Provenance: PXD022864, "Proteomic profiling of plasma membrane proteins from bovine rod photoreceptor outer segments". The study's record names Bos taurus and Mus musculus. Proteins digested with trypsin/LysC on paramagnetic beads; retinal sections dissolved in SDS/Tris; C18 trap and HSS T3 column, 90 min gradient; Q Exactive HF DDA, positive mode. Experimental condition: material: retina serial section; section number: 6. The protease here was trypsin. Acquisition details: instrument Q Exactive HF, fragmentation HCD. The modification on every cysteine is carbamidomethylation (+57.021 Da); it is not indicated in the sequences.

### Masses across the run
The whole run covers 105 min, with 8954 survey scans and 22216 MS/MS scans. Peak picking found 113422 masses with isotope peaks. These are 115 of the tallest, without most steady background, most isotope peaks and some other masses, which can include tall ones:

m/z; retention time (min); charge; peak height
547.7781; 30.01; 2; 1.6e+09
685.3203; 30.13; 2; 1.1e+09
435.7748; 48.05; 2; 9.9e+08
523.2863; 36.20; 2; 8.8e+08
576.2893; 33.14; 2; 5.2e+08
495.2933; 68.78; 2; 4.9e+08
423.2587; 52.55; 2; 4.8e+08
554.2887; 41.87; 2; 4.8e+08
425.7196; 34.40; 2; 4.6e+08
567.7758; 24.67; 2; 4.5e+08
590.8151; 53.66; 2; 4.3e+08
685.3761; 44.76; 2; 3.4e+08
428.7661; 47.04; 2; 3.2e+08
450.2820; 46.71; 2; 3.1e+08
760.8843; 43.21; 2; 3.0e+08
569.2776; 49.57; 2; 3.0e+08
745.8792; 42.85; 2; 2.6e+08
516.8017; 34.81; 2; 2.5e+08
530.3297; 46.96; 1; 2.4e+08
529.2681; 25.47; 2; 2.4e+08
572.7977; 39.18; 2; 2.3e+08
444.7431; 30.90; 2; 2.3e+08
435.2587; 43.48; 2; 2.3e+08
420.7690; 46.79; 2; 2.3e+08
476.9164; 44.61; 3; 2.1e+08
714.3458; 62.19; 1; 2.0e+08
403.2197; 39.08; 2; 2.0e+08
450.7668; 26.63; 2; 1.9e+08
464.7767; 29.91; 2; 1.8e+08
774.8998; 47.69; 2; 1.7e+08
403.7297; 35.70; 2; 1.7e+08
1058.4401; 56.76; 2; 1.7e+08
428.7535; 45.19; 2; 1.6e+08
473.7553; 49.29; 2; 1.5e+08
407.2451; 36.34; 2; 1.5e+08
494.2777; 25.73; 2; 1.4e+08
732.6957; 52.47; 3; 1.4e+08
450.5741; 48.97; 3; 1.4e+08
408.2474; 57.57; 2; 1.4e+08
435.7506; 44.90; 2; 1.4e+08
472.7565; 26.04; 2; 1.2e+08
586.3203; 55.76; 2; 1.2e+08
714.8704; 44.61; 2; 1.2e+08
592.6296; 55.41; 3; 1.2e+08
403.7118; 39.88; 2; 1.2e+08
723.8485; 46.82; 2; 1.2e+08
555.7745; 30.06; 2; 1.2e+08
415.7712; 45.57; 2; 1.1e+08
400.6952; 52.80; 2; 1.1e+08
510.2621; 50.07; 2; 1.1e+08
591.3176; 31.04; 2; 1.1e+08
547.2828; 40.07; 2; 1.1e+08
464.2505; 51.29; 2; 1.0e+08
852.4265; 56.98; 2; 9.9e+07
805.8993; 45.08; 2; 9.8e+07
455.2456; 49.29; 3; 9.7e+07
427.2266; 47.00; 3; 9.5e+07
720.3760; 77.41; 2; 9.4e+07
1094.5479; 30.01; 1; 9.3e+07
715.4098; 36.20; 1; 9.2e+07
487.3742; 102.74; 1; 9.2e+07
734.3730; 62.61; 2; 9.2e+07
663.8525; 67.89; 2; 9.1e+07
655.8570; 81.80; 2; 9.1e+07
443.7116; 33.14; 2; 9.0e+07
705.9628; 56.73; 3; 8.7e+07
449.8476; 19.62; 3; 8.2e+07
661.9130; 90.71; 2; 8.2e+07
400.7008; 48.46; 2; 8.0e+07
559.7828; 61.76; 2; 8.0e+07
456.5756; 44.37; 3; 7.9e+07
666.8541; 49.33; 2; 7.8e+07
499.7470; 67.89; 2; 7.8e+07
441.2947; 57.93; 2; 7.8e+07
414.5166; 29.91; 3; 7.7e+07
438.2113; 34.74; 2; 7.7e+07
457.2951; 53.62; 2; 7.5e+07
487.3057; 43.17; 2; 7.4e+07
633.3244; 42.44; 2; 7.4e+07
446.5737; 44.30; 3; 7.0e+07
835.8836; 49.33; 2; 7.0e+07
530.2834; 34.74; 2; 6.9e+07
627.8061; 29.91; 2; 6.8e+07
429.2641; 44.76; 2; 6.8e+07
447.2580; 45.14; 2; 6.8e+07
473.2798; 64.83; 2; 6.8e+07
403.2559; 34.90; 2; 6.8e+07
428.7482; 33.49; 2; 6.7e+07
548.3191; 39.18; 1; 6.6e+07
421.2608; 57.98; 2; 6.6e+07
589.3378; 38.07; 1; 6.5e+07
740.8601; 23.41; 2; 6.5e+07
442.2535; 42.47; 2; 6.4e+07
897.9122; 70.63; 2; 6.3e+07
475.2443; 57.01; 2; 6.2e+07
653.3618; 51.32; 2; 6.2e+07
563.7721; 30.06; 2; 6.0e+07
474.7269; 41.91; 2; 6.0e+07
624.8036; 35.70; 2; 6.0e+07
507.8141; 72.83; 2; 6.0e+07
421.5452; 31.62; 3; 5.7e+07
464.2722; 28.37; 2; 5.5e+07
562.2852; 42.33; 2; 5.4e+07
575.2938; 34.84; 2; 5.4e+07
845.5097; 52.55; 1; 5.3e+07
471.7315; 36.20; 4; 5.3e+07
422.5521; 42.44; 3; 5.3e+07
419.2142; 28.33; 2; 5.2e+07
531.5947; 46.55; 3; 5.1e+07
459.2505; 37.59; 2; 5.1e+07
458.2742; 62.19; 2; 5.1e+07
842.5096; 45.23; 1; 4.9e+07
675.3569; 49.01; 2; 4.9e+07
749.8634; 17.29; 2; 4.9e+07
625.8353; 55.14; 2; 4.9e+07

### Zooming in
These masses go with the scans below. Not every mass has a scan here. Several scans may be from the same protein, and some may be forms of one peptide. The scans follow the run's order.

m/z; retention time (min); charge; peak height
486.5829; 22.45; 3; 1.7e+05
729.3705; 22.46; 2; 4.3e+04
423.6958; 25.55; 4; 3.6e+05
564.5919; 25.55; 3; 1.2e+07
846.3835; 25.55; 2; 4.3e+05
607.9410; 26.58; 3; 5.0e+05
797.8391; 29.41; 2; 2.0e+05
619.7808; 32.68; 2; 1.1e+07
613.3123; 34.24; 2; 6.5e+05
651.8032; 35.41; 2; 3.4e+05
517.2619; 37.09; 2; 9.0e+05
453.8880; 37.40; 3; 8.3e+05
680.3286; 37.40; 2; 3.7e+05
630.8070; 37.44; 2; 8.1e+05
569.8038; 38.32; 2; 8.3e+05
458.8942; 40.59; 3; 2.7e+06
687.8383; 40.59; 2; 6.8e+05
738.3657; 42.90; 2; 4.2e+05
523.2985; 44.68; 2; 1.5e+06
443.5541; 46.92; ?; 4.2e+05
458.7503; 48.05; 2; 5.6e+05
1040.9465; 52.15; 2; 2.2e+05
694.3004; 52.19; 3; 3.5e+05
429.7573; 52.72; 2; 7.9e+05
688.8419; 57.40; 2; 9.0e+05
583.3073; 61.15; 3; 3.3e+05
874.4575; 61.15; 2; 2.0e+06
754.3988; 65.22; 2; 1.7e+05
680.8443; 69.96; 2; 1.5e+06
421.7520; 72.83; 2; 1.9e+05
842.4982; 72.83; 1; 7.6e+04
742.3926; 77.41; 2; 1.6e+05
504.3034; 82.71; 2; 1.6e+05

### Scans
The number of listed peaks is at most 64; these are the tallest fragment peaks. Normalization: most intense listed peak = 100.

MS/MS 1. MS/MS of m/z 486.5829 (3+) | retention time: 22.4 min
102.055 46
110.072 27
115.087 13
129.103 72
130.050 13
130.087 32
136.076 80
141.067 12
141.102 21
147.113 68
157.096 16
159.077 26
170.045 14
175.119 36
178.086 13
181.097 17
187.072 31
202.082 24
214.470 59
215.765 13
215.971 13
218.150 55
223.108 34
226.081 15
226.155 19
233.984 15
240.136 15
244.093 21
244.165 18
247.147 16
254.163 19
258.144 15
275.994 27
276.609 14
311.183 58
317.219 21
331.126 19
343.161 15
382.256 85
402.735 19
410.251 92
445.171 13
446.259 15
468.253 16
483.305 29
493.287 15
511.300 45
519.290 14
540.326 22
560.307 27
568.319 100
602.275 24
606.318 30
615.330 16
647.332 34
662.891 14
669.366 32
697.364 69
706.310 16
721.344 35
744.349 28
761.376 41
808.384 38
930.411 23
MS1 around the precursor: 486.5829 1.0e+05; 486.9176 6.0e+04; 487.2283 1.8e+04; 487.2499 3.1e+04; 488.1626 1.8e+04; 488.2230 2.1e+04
Potential peptides:
#1 RPGVTGENSNEVAK	99%
Source protein: Pogo transposable element with ZNF domain (Pogz, Q8BZH4)
Fragment matches: 147.11 is y1; 218.15 is y2; 317.22 is y3; 446.26 is y4; 560.31 is y5; 647.33 is y6; 761.38 is y7; 254.16 is b2; 311.18 is b3; 410.25 is b4; 511.30 is b5; 568.32 is b6; 697.36 is b7; 129.10 is y1-H2O; 130.09 is y1-NH3; 744.35 is y7-NH3; 930.41 is y9-NH3; 493.29 is b5-H2O; 247.15 is b5-H2O(2+); 382.26 is a4; 483.31 is a5; 540.33 is a6; 669.37 is a7; 240.14 is internal-GVT-H2O; 258.14 is internal-GVT; 331.13 is internal-ENS; 343.16 is internal-NEV; 445.17 is internal-ENSN; 102.06 is immonium E

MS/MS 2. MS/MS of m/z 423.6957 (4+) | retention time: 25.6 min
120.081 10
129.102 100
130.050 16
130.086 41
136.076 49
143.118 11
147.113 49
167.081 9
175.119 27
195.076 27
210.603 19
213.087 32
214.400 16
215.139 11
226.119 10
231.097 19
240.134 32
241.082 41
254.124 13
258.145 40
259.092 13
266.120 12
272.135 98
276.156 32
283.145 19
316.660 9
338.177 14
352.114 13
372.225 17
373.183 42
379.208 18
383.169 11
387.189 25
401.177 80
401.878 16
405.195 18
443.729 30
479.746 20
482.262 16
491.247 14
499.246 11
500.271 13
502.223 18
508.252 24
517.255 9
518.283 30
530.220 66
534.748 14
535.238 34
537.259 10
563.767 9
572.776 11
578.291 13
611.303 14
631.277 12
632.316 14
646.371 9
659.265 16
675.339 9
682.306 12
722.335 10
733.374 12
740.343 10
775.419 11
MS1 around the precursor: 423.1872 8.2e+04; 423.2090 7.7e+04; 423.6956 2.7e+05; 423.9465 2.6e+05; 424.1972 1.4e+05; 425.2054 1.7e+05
Potential peptides:
#1 RDEEEEEEKLEEK	99%
Source protein: Calnexin (Canx, P35564)
Fragment matches: 147.11 is y1; 276.16 is y2; 405.20 is y3; 518.28 is y4; 646.37 is y5; 775.42 is y6; 517.26 is y8(2+); 272.14 is b2; 401.18 is b3; 530.22 is b4; 659.27 is b5; 129.10 is y1-H2O; 130.09 is y1-NH3; 258.15 is y2-H2O; 387.19 is y3-H2O; 500.27 is y4-H2O; 379.21 is y6-H2O(2+); 443.73 is y7-H2O(2+); 508.25 is y8-H2O(2+); 572.78 is y9-H2O(2+); 254.12 is b2-H2O; 383.17 is b3-H2O; 373.18 is a3; 502.22 is a4; 231.10 is internal-EE-CO; 241.08 is internal-EE-H2O; 259.09 is internal-EE

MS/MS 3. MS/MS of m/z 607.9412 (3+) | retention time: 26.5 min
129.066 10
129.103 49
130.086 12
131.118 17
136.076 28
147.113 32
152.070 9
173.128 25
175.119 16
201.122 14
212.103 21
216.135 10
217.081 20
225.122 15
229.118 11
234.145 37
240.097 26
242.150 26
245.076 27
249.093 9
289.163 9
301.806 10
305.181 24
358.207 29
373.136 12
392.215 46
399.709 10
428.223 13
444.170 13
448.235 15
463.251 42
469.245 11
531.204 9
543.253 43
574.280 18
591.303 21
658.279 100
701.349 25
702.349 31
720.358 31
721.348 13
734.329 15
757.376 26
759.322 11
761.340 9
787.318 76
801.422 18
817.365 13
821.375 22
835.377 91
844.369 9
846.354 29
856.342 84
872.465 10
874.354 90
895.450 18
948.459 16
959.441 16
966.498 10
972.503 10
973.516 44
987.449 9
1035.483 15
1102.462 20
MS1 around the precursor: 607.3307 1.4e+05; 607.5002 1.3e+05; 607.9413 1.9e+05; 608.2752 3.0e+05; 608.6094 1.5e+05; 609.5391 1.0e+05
Potential peptides:
#1 AREADDESLDEQASASK	99%
Source protein: Cdc42 effector protein 4 (Cdc42ep4, Q9JM96)
Fragment matches: 147.11 is y1; 234.15 is y2; 305.18 is y3; 392.22 is y4; 463.25 is y5; 591.30 is y6; 720.36 is y7; 835.38 is y8; 948.46 is y9; 1035.48 is y10; 428.22 is b4; 543.25 is b5; 658.28 is b6; 787.32 is b7; 874.35 is b8; 987.45 is b9; 1102.46 is b10; 759.32 is b14(2+); 129.10 is y1-H2O; 130.09 is y1-NH3; 216.14 is y2-H2O; 574.28 is y6-NH3; 702.35 is y7-H2O; 817.37 is y8-H2O; 856.34 is b8-H2O; 846.35 is a8; 959.44 is a9; 173.13 is internal-SL-CO; 201.12 is internal-SL; 217.08 is internal-ES; 229.12 is internal-LD; 245.08 is internal-DE; 373.14 is internal-DEQ; 444.17 is internal-DEQA

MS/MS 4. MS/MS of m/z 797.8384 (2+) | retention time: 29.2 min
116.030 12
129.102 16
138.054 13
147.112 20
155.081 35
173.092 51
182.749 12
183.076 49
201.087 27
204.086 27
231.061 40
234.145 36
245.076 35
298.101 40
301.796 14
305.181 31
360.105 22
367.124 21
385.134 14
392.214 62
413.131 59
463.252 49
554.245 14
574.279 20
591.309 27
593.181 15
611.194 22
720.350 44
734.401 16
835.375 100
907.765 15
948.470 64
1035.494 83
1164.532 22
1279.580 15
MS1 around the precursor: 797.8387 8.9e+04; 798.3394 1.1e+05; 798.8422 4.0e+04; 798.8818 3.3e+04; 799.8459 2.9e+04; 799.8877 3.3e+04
Against scan 3, this peptide measures about 227.14 Da lighter. The peaks in common include that scan's y3, y4, y5, y6, y7, y8, y9 and y10. Moved by the same mass: that scan's b4 to 201.09 (b2 here).
Potential peptides:
#1 EADDESLDEQASASK	99%
Source protein: Cdc42 effector protein 4 (Cdc42ep4, Q9JM96)
Fragment matches: 147.11 is y1; 234.15 is y2; 305.18 is y3; 392.21 is y4; 463.25 is y5; 591.31 is y6; 720.35 is y7; 835.38 is y8; 948.47 is y9; 1035.49 is y10; 1164.53 is y11; 201.09 is b2; 129.10 is y1-H2O; 574.28 is y6-NH3; 183.08 is b2-H2O; 298.10 is b3-H2O; 413.13 is b4-H2O; 173.09 is a2; 231.06 is internal-DD; 245.08 is internal-DE; 360.11 is internal-DDE

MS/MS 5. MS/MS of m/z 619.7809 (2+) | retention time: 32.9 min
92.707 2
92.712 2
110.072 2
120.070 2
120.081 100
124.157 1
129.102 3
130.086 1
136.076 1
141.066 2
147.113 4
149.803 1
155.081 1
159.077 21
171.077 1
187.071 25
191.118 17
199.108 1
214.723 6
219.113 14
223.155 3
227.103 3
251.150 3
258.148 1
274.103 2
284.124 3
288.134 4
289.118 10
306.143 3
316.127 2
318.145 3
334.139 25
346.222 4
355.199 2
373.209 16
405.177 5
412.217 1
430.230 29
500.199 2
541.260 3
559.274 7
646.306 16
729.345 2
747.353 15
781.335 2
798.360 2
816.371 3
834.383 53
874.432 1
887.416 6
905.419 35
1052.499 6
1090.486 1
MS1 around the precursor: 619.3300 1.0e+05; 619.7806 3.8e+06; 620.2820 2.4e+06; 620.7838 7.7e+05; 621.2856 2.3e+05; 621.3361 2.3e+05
Potential peptides:
#1 DAFASTSEGPEK	99%
Source protein: Soluble lamin-associated protein of 75 kDa (Fam169a, Q5XG69)
Fragment matches: 147.11 is y1; 373.21 is y3; 430.23 is y4; 559.27 is y5; 646.31 is y6; 747.35 is y7; 834.38 is y8; 905.42 is y9; 1052.50 is y10; 187.07 is b2; 334.14 is b3; 405.18 is b4; 129.10 is y1-H2O; 130.09 is y1-NH3; 355.20 is y3-H2O; 412.22 is y4-H2O; 541.26 is y5-H2O; 729.35 is y7-H2O; 816.37 is y8-H2O; 887.42 is y9-H2O; 316.13 is b3-H2O; 159.08 is a2; 306.14 is a3; 155.08 is internal-GP; 191.12 is internal-AF-CO; 199.11 is internal-PE-CO; 219.11 is internal-AF; 227.10 is internal-PE; 274.10 is internal-SEG; 284.12 is internal-EGP; 120.08 is immonium F

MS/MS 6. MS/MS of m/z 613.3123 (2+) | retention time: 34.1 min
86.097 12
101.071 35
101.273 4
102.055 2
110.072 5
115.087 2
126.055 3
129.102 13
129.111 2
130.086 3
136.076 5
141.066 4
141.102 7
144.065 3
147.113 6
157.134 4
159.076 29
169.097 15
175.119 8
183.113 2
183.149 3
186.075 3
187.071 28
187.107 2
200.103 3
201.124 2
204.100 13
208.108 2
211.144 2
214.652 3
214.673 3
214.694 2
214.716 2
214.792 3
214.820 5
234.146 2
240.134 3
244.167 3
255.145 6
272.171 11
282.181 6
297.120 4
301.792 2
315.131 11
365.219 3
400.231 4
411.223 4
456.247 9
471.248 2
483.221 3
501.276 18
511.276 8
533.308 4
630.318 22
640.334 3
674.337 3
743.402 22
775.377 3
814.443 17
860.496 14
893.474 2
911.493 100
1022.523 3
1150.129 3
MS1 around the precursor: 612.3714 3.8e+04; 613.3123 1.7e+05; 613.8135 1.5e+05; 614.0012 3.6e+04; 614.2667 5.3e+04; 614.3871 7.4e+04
Potential peptides:
#1 DAQPALETQPR	99%
Source protein: Soluble lamin-associated protein of 75 kDa (Fam169a, Q5XG69)
Fragment matches: 175.12 is y1; 272.17 is y2; 400.23 is y3; 501.28 is y4; 630.32 is y5; 743.40 is y6; 814.44 is y7; 911.49 is y8; 456.25 is y8(2+); 187.07 is b2; 315.13 is b3; 483.22 is b5; 255.15 is y2-NH3; 893.47 is y8-H2O; 1022.52 is y9-NH3; 511.28 is y9-H2O(2+); 297.12 is b3-H2O; 159.08 is a2; 141.10 is internal-PA-CO; 169.10 is internal-PA; 200.10 is internal-AQ; 282.18 is internal-PAL; 411.22 is internal-PALE; 640.33 is internal-PALETQ; 86.10 is immonium L/I; 101.07 is immonium Q; 102.06 is immonium E

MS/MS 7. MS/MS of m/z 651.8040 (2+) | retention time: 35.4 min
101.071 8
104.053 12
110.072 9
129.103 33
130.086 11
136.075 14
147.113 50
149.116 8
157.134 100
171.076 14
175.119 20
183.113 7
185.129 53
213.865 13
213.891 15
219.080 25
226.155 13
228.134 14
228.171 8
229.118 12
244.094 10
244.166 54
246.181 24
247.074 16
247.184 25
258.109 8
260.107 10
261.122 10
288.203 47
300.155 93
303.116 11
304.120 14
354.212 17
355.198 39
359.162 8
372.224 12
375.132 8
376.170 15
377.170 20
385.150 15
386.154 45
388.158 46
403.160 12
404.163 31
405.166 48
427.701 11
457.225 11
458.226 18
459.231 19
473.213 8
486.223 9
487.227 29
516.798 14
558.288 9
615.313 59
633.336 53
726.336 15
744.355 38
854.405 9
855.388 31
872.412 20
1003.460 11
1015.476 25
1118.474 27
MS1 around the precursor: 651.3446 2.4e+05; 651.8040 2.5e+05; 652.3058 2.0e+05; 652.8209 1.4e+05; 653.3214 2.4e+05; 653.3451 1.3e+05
Potential peptides:
#1 ALDMQEGADQPK	99%
Source protein: 6-phosphofructo-2-kinase/fructose-2,6-bisphosphatase 2 (Pfkfb2, P70265)
Fragment matches: 147.11 is y1; 244.17 is y2; 372.22 is y3; 558.29 is y5; 615.31 is y6; 744.36 is y7; 872.41 is y8; 1003.46 is y9; 1118.47 is y10; 185.13 is b2; 300.16 is b3; 129.10 is y1-H2O; 130.09 is y1-NH3; 226.16 is y2-H2O; 354.21 is y3-H2O; 355.20 is y3-NH3; 726.34 is y7-H2O; 854.41 is y8-H2O; 855.39 is y8-NH3; 427.70 is y8-H2O(2+); 157.13 is a2; 219.08 is internal-DM-CO; 229.12 is internal-LD; 244.09 is internal-DQ; 247.07 is internal-DM; 258.11 is internal-QE; 260.11 is internal-MQ; 375.13 is internal-DMQ; 101.07 is immonium Q; 104.05 is immonium M

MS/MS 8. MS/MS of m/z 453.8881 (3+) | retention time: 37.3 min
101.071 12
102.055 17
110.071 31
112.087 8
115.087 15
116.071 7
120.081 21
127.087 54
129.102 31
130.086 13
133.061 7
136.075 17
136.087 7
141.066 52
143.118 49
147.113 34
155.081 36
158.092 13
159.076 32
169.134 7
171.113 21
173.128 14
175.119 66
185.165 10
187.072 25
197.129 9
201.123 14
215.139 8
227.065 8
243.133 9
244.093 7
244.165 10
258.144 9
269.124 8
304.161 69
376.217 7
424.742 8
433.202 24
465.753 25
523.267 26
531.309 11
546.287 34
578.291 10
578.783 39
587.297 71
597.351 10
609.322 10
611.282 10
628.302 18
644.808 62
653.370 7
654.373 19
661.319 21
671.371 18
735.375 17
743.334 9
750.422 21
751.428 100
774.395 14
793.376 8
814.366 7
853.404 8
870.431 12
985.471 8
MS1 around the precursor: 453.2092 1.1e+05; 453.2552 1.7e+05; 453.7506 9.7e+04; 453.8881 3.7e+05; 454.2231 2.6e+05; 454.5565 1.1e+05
Potential peptides:
#1 ADQDRLDLEER	99%
Source protein: Structural maintenance of chromosomes protein 1A (Smc1a, Q9CU62)
Fragment matches: 175.12 is y1; 304.16 is y2; 433.20 is y3; 546.29 is y4; 661.32 is y5; 774.40 is y6; 465.75 is y7(2+); 523.27 is y8(2+); 587.30 is y9(2+); 644.81 is y10(2+); 187.07 is b2; 814.37 is b7; 158.09 is y1-NH3; 578.29 is y9-H2O(2+); 578.78 is y9-NH3(2+); 159.08 is a2; 101.07 is immonium Q; 102.06 is immonium E; 112.09 is immonium R-NH3

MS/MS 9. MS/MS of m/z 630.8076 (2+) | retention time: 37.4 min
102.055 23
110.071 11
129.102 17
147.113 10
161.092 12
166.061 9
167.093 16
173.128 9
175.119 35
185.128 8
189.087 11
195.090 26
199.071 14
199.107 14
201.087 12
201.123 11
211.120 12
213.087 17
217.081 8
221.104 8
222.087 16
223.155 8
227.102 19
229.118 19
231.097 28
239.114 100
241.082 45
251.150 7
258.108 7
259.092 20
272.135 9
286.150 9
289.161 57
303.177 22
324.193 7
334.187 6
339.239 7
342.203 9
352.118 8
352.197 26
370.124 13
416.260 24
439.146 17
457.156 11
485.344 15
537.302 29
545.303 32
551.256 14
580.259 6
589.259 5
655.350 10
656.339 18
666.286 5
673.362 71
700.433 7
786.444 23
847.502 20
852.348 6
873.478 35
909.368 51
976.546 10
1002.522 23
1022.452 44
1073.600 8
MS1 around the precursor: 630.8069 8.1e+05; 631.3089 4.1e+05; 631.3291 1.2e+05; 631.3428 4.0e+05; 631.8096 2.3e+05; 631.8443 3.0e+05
Potential peptides:
#1 EEESIQEIQR	99%
Source protein: Zinc finger protein DPF3 (Dpf3, P58269)
Fragment matches: 175.12 is y1; 303.18 is y2; 416.26 is y3; 545.30 is y4; 673.36 is y5; 786.44 is y6; 873.48 is y7; 1002.52 is y8; 259.09 is b2; 286.15 is y2-NH3; 655.35 is y5-H2O; 656.34 is y5-NH3; 241.08 is b2-H2O; 370.12 is b3-H2O; 457.16 is b4-H2O; 102.06 is a1; 231.10 is a2
Further peaks fit a co-eluting peptide: TSPEFSQPLKK (2+), giving 147.11 is y1; 189.09 is b2; 485.34 is y4; 700.43 is y6; 847.50 is y7; 976.55 is y8; 1073.60 is y9

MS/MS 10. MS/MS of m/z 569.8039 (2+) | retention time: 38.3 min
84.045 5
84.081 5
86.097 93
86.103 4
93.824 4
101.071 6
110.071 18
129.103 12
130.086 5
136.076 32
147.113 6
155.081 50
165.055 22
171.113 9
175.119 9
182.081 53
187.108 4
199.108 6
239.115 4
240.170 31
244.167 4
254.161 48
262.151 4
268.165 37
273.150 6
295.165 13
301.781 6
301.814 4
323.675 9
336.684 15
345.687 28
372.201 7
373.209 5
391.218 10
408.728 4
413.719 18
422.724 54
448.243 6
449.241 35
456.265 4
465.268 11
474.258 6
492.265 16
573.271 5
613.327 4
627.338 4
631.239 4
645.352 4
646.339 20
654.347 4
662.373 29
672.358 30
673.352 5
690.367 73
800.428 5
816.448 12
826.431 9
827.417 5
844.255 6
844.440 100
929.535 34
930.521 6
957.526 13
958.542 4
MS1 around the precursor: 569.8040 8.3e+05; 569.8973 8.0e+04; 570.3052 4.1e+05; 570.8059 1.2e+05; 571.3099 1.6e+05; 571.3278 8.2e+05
Potential peptides:
#1 RPHTPTPGIY	99%
Source protein: Transformer-2 protein homolog beta (Tra2b, P62996)
Fragment matches: 182.08 is y1; 295.17 is y2; 449.24 is y4; 254.16 is b2; 391.22 is b3; 492.27 is b4; 690.37 is b6; 345.69 is b6(2+); 844.44 is b8; 422.72 is b8(2+); 957.53 is b9; 373.21 is b3-H2O; 474.26 is b4-H2O; 672.36 is b6-H2O; 336.68 is b6-H2O(2+); 826.43 is b8-H2O; 827.42 is b8-NH3; 413.72 is b8-H2O(2+); 662.37 is a6; 816.45 is a8; 929.54 is a9; 155.08 is internal-PG; 171.11 is internal-GI; 199.11 is internal-TP; 239.12 is internal-HT; 268.17 is internal-PGI; 86.10 is immonium L/I; 110.07 is immonium H; 136.08 is immonium Y

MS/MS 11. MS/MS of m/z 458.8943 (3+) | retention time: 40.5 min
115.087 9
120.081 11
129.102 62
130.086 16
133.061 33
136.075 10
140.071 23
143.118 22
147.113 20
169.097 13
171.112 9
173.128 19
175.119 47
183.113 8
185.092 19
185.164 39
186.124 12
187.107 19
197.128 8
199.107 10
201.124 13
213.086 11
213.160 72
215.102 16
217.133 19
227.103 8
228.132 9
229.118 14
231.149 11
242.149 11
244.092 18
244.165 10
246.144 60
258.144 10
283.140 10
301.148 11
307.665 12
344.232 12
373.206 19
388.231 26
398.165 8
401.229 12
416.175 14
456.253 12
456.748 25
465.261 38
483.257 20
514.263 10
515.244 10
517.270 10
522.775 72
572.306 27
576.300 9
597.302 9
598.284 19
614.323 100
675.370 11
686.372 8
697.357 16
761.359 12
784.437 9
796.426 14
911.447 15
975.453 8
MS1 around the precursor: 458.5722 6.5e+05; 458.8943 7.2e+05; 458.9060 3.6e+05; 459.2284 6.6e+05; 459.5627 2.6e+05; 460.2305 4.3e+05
Potential peptides:
#1 VDGKDVM[+15.9949]PEVNR	99%
Source protein: Glucose-6-phosphate isomerase (Gpi, P06745)
Fragment matches: 175.12 is y1; 388.23 is y3; 517.27 is y4; 975.45 is y8; 215.10 is b2; 515.24 is b5; 614.32 is b6; 307.67 is b6(2+); 761.36 is b7; 597.30 is y5-NH3; 697.36 is y6-CH4SO; 796.43 is y7-CH4SO; 187.11 is a2; 301.15 is internal-DGK; 416.18 is internal-DGKD

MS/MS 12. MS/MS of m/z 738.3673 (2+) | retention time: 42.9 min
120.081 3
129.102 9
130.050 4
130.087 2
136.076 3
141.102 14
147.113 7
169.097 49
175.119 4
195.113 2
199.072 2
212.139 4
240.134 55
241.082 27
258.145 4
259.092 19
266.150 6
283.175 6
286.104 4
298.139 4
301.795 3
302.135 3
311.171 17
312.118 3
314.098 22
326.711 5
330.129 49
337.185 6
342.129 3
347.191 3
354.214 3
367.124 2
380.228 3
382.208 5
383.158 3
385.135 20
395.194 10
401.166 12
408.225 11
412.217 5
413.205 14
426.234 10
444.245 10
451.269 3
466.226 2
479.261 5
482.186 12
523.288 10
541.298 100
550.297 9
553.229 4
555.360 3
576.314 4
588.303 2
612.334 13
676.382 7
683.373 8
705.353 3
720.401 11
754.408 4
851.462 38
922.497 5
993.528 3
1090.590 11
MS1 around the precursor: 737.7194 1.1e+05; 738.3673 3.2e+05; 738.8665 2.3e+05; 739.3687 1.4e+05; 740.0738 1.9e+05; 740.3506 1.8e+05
Potential peptides: no peptide assigned

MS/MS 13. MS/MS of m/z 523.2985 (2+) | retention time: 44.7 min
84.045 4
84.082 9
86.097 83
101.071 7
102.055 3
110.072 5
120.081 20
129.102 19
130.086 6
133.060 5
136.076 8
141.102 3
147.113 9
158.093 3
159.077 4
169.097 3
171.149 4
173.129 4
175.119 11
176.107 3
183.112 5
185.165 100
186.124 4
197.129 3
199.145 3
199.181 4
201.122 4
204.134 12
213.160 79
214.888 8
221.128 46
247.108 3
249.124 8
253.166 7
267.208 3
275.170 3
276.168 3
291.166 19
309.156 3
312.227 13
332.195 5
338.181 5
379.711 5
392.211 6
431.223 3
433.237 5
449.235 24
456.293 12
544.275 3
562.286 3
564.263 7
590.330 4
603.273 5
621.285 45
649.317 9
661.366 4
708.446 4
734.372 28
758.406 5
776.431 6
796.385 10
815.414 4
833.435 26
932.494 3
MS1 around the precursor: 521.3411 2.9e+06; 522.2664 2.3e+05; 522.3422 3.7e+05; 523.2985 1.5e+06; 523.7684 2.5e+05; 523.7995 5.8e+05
Potential peptides:
#1 IVVLGDGTSGK	99%
Source protein: Ras-related protein Rab-28 (Rab28, Q99KL7)
Fragment matches: 147.11 is y1; 204.13 is y2; 291.17 is y3; 392.21 is y4; 449.24 is y5; 564.26 is y6; 621.29 is y7; 734.37 is y8; 833.44 is y9; 213.16 is b2; 312.23 is b3; 129.10 is y1-H2O; 130.09 is y1-NH3; 186.12 is y2-H2O; 431.22 is y5-H2O; 603.27 is y7-H2O; 185.17 is a2; 159.08 is internal-GT; 171.15 is internal-VV-CO; 199.15 is internal-VV; 84.08 is immonium K-NH3; 86.10 is immonium L/I

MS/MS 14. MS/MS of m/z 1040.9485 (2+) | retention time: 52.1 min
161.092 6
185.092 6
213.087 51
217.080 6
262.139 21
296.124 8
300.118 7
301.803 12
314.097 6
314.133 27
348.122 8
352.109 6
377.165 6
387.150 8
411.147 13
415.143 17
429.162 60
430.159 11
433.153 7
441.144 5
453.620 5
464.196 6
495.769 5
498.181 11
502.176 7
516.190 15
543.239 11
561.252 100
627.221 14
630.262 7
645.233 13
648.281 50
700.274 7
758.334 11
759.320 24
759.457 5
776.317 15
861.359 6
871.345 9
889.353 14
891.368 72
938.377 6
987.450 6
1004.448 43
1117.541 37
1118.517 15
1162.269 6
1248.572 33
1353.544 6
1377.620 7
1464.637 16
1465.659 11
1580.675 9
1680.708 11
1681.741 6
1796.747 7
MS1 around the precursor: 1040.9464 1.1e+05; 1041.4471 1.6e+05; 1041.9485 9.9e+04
Potential peptides:
#1 TSPDTDSEMLIDQSPSDDK	95%
Source protein: Soluble lamin-associated protein of 75 kDa (Fam169a, Q5XG69)
Fragment matches: 262.14 is y2; 377.17 is y3; 464.20 is y4; 561.25 is y5; 648.28 is y6; 891.37 is y8; 1004.45 is y9; 1117.54 is y10; 1248.57 is y11; 1377.62 is y12; 1464.64 is y13; 1680.71 is y15; 543.24 is y5-H2O; 630.26 is y6-H2O; 758.33 is y7-H2O; 759.32 is y7-NH3; 938.38 is y17-NH3(2+); 161.09 is a2; 185.09 is internal-SP; 213.09 is internal-PD; 217.08 is internal-DT; 296.12 is internal-PDT-H2O; 300.12 is internal-SPD; 314.13 is internal-PDT; 348.12 is internal-SEM; 387.15 is internal-SPSD; 415.14 is internal-PSDD; 429.16 is internal-PDTD; 433.15 is internal-TDSE; 516.19 is internal-PDTDS; 645.23 is internal-PDTDSE

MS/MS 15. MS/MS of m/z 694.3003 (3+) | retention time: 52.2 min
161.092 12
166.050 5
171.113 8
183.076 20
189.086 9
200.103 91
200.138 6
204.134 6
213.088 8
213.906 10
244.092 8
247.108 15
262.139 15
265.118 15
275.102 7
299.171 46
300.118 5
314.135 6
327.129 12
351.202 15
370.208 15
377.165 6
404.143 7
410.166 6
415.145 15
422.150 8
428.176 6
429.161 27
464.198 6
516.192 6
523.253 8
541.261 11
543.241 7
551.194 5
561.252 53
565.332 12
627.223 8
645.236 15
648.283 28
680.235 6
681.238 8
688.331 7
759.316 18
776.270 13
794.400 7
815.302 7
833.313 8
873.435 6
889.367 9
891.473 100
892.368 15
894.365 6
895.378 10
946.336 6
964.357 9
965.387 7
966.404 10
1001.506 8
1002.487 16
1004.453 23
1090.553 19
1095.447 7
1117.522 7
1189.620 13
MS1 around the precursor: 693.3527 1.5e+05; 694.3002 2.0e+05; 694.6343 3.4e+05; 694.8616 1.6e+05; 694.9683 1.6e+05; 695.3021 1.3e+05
Same neutral mass as scan 14, at another charge and at about the same time. The peaks in common include scan 14's y2, y3, y4, y5, y6, y9 and y10.
Potential peptides:
#1 TSPDTDSEMLIDQSPSDDK	99%
Source protein: Soluble lamin-associated protein of 75 kDa (Fam169a, Q5XG69)
Fragment matches: 262.14 is y2; 377.17 is y3; 464.20 is y4; 561.25 is y5; 648.28 is y6; 1004.45 is y9; 1117.52 is y10; 189.09 is b2; 833.31 is b8; 964.36 is b9; 543.24 is y5-H2O; 759.32 is y7-NH3; 889.37 is y16-H2O(2+); 815.30 is b8-H2O; 946.34 is b9-H2O; 161.09 is a2; 300.12 is internal-SPD; 314.14 is internal-PDT; 415.15 is internal-PSDD; 428.18 is internal-DQSP; 429.16 is internal-PDTD; 516.19 is internal-PDTDS; 645.24 is internal-PDTDSE
Further peaks fit a co-eluting peptide: AQVAQPGGDTIFGK (2+), giving 200.10 is b2; 204.13 is y2; 299.17 is b3; 351.20 is y3; 370.21 is b4; 565.33 is y5; 794.40 is y8; 1090.55 is y11; 1189.62 is y12

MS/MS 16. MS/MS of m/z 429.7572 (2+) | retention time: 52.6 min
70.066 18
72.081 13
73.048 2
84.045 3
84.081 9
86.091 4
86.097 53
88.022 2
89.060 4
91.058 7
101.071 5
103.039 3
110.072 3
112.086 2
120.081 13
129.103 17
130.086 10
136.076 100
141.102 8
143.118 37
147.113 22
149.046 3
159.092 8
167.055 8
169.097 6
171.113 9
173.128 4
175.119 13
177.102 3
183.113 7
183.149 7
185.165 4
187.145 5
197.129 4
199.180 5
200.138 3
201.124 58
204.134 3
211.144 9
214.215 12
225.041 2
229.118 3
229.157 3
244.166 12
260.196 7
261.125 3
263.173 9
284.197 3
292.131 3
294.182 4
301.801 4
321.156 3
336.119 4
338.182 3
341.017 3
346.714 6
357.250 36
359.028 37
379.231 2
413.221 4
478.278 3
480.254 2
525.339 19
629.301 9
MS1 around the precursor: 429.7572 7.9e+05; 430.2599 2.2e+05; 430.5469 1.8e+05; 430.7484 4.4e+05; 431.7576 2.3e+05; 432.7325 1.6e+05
Potential peptides:
#1 GLYPAPLK	40%
Source protein: Trifunctional enzyme subunit alpha, mitochondrial (Hadha, Q8BMS1), if the peptide is right
Fragment matches: 147.11 is y1; 260.20 is y2; 357.25 is y3; 525.34 is y5; 263.17 is y5(2+); 171.11 is b2; 129.10 is y1-H2O; 130.09 is y1-NH3; 413.22 is b4-H2O; 143.12 is a2; 141.10 is internal-PA-CO; 169.10 is internal-PA; 183.15 is internal-PL-CO; 211.14 is internal-PL; 261.13 is internal-YP; 379.23 is internal-PAPL; 70.07 is immonium P; 84.08 is immonium K-NH3; 86.10 is immonium L/I; 136.08 is immonium Y

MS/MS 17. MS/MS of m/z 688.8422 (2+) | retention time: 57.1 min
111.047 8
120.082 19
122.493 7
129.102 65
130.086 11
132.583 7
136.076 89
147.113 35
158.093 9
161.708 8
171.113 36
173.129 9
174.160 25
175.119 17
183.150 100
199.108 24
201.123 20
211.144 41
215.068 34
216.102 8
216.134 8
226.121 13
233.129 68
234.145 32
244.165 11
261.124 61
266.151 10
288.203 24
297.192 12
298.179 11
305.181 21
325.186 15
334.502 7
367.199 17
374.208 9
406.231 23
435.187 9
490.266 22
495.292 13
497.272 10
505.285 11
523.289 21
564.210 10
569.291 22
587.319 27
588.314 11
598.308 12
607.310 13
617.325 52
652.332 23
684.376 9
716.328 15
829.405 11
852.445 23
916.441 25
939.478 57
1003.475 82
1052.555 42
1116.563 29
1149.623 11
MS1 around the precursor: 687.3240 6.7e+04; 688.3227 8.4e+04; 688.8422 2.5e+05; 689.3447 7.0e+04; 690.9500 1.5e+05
Potential peptides:
#1 YPLSSLM[+15.9949]YTASK	99%
Source protein: Soluble lamin-associated protein of 75 kDa (Fam169a, Q5XG69)
Fragment matches: 147.11 is y1; 234.15 is y2; 305.18 is y3; 406.23 is y4; 569.29 is y5; 716.33 is y6; 829.41 is y7; 916.44 is y8; 1003.48 is y9; 1116.56 is y10; 607.31 is y11(2+); 261.12 is b2; 374.21 is b3; 129.10 is y1-H2O; 130.09 is y1-NH3; 216.13 is y2-H2O; 652.33 is y6-CH4SO; 852.45 is y8-CH4SO; 939.48 is y9-CH4SO; 1052.56 is y10-CH4SO; 598.31 is y11-H2O(2+); 233.13 is a2; 298.18 is internal-PLS; 435.19 is internal-SSLM[+15.9949]; 136.08 is immonium Y

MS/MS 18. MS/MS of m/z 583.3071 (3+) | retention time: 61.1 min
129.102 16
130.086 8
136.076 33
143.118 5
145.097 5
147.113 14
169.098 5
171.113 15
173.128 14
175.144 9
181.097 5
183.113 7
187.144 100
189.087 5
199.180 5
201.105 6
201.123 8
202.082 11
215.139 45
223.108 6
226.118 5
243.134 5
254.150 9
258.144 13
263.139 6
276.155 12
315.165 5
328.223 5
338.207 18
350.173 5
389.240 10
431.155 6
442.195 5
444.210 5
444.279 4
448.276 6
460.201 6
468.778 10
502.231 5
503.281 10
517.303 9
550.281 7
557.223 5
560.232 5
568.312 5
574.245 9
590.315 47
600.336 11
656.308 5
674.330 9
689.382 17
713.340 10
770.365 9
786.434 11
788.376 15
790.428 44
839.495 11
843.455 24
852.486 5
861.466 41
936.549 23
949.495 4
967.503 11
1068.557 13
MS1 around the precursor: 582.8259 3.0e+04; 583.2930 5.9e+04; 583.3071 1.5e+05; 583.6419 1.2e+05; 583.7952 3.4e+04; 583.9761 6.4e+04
Potential peptides:
#1 TLLGSSDNVATVSNIEK	99%
Source protein: Soluble lamin-associated protein of 75 kDa (Fam169a, Q5XG69)
Fragment matches: 147.11 is y1; 276.16 is y2; 389.24 is y3; 503.28 is y4; 590.32 is y5; 689.38 is y6; 790.43 is y7; 861.47 is y8; 215.14 is b2; 328.22 is b3; 674.33 is b7; 788.38 is b8; 129.10 is y1-H2O; 130.09 is y1-NH3; 258.14 is y2-H2O; 843.46 is y8-H2O; 770.37 is b8-H2O; 187.14 is a2; 143.12 is internal-LG-CO; 171.11 is internal-LG; 173.13 is internal-TV-CO; 183.11 is internal-TV-H2O; 201.12 is internal-TV; 202.08 is internal-SN; 243.13 is internal-IE; 315.17 is internal-SNI; 444.21 is internal-SNIE

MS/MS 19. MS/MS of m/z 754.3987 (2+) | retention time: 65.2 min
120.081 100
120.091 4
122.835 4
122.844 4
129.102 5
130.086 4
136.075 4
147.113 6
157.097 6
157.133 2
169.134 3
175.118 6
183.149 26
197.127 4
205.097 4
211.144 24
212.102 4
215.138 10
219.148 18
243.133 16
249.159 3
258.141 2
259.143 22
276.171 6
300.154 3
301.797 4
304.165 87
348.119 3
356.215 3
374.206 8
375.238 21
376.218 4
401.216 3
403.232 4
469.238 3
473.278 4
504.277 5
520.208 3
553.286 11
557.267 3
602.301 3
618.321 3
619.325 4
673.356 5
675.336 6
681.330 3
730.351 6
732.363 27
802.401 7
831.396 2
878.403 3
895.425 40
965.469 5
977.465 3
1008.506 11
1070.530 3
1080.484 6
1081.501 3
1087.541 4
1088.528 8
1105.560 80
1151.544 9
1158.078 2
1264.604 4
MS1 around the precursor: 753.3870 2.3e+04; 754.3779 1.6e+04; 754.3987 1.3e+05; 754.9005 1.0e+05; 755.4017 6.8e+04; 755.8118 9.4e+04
Potential peptides:
#1 VGFVPLYGGNQTQK	99%
Source protein: Soluble lamin-associated protein of 75 kDa (Fam169a, Q5XG69)
Fragment matches: 147.11 is y1; 376.22 is y3; 504.28 is y4; 618.32 is y5; 675.34 is y6; 732.36 is y7; 895.43 is y8; 1008.51 is y9; 1105.56 is y10; 553.29 is y10(2+); 157.10 is b2; 304.17 is b3; 403.23 is b4; 130.09 is y1-NH3; 878.40 is y8-NH3; 1087.54 is y10-H2O; 1088.53 is y10-NH3; 129.10 is a2; 276.17 is a3; 375.24 is a4; 169.13 is internal-VP-CO; 183.15 is internal-PL-CO; 197.13 is internal-VP; 205.10 is internal-GF; 211.14 is internal-PL; 374.21 is internal-PLY; 401.22 is internal-GFVP; 473.28 is internal-VPLY; 120.08 is immonium F; 136.08 is immonium Y

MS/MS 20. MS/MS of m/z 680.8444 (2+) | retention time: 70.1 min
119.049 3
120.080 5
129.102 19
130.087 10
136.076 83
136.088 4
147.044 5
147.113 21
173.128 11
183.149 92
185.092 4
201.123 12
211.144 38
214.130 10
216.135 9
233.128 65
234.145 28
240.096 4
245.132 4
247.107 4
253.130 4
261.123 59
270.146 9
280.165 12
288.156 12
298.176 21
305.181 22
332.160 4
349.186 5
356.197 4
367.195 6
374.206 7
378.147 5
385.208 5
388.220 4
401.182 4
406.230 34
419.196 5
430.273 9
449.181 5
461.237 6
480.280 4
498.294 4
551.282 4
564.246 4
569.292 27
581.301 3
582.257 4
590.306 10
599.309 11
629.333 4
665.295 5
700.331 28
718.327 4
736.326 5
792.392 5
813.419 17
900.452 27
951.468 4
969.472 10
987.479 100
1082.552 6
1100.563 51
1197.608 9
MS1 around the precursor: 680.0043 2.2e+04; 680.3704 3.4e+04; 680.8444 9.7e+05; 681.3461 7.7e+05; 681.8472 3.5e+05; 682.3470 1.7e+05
Against scan 17, the neutral mass is about 16.00 Da lighter. The peaks in common include scan 17's b2, b3, y1, y2, y3, y4 and y5. Shifted by that mass: scan 17's y6 to 700.33, y7 to 813.42, y8 to 900.45, y9 to 987.48, y10 to 1100.56.
Potential peptides:
#1 YPLSSLMYTASK	99%
Source protein: Soluble lamin-associated protein of 75 kDa (Fam169a, Q5XG69)
Fragment matches: 147.11 is y1; 234.15 is y2; 305.18 is y3; 406.23 is y4; 569.29 is y5; 700.33 is y6; 813.42 is y7; 900.45 is y8; 987.48 is y9; 1100.56 is y10; 1197.61 is y11; 599.31 is y11(2+); 261.12 is b2; 374.21 is b3; 461.24 is b4; 792.39 is b7; 129.10 is y1-H2O; 130.09 is y1-NH3; 216.14 is y2-H2O; 288.16 is y3-NH3; 388.22 is y4-H2O; 551.28 is y5-H2O; 969.47 is y9-H2O; 1082.55 is y10-H2O; 590.31 is y11-H2O(2+); 356.20 is b3-H2O; 233.13 is a2; 173.13 is internal-LS-CO; 183.15 is internal-PL-CO; 201.12 is internal-LS; 211.14 is internal-PL; 245.13 is internal-LM; 280.17 is internal-PLS-H2O; 298.18 is internal-PLS; 332.16 is internal-SLM; 385.21 is internal-PLSS; 419.20 is internal-SSLM; 498.29 is internal-PLSSL; 629.33 is internal-PLSSLM; 136.08 is immonium Y

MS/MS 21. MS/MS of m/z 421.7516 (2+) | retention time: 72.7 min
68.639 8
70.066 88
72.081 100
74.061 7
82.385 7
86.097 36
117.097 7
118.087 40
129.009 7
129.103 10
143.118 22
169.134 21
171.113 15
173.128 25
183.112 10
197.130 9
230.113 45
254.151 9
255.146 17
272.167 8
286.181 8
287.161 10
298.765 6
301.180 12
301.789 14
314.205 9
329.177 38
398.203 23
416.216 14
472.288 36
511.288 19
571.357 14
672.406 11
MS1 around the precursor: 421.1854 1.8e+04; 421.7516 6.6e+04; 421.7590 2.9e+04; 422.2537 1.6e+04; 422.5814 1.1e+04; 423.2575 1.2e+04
Potential peptides:
#1 TQVSIPVV	95%
Source protein: 6-phosphofructo-2-kinase/fructose-2,6-bisphosphatase 2 (Pfkfb2, P70265)
Fragment matches: 118.09 is y1; 314.21 is y3; 230.11 is b2; 329.18 is b3; 416.22 is b4; 398.20 is b4-H2O; 511.29 is b5-H2O; 74.06 is a1; 169.13 is internal-PV-CO; 197.13 is internal-PV; 70.07 is immonium P; 72.08 is immonium V; 86.10 is immonium L/I

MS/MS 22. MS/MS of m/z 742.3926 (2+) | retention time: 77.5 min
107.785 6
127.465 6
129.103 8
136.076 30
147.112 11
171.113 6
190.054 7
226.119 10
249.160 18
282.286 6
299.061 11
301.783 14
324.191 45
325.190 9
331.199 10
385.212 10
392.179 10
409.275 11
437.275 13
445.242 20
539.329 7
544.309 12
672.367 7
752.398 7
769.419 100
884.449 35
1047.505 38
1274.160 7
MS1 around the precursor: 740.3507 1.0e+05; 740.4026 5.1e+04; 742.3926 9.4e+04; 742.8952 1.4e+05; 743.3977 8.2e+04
Potential peptides:
#1 [-17.0265]-QVLLYDPQVNSPK	99%
Source protein: Cullin-5 (Cul5, Q9D5V5)
Fragment matches: 147.11 is y1; 331.20 is y3; 445.24 is y4; 544.31 is y5; 672.37 is y6; 769.42 is y7; 385.21 is y7(2+); 884.45 is y8; 1047.51 is y9; 324.19 is b3; 437.28 is b4; 129.10 is y1-H2O; 752.40 is y7-NH3; 226.12 is internal-PQ; 325.19 is internal-PQV; 392.18 is internal-LYD; 136.08 is immonium Y

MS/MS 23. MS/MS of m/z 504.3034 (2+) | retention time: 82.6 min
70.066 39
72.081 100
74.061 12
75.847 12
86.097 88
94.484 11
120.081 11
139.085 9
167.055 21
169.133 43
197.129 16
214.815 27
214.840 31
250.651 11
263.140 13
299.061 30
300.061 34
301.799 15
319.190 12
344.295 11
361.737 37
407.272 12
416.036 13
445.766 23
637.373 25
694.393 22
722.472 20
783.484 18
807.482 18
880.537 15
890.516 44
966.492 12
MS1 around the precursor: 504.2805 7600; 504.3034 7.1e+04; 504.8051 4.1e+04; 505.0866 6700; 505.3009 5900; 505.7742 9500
Potential peptides: unknown

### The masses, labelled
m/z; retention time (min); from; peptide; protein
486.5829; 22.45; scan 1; RPGVTGENSNEVAK; Pogz
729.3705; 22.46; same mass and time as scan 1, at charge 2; RPGVTGENSNEVAK; Pogz
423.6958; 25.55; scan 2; RDEEEEEEKLEEK; Canx
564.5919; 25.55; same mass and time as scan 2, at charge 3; RDEEEEEEKLEEK; Canx
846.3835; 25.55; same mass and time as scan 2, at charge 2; RDEEEEEEKLEEK; Canx
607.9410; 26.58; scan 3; AREADDESLDEQASASK; Cdc42ep4
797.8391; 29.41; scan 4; EADDESLDEQASASK; Cdc42ep4
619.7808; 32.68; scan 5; DAFASTSEGPEK; Fam169a
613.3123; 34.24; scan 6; DAQPALETQPR; Fam169a
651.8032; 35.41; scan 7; ALDMQEGADQPK; Pfkfb2
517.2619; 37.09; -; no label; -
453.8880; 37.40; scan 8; ADQDRLDLEER; Smc1a
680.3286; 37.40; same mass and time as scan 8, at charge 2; ADQDRLDLEER; Smc1a
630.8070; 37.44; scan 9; EEESIQEIQR; Dpf3
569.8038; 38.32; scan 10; RPHTPTPGIY; Tra2b
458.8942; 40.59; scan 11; VDGKDVM[+15.9949]PEVNR; Gpi
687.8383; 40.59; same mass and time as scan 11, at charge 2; VDGKDVM[+15.9949]PEVNR; Gpi
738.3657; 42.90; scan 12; no label; -
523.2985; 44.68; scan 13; IVVLGDGTSGK; Rab28
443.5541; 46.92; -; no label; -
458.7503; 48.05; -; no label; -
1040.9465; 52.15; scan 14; TSPDTDSEMLIDQSPSDDK; Fam169a
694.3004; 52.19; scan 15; TSPDTDSEMLIDQSPSDDK; Fam169a
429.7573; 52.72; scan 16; GLYPAPLK (only a guess); Hadha, if the peptide is right
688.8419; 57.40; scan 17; YPLSSLM[+15.9949]YTASK; Fam169a
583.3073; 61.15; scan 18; TLLGSSDNVATVSNIEK; Fam169a
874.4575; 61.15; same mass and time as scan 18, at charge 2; TLLGSSDNVATVSNIEK; Fam169a
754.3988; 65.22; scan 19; VGFVPLYGGNQTQK; Fam169a
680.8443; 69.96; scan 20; YPLSSLMYTASK; Fam169a
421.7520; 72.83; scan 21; TQVSIPVV; Pfkfb2
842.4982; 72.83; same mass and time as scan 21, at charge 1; TQVSIPVV; Pfkfb2
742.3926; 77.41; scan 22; [-17.0265]-QVLLYDPQVNSPK; Cul5
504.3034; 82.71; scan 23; no label; -

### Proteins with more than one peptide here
- Scans 3 and 4: 2 peptides of Cdc42 effector protein 4 (Cdc42ep4, Q9JM96). These scans cover residues 57-73 of its 349 residues.
- Scans 5, 6, 14, 15, 17, 18, 19 and 20: 6 peptides of Soluble lamin-associated protein of 75 kDa (Fam169a, Q5XG69). These scans cover residues 52-65, 215-226, 308-319, 400-410, 486-504 and 519-535 of its 665 residues.
- Scans 7 and 21: 2 peptides of 6-phosphofructo-2-kinase/fructose-2,6-bisphosphatase 2 (Pfkfb2, P70265). These scans cover residues 500-519 of its 519 residues.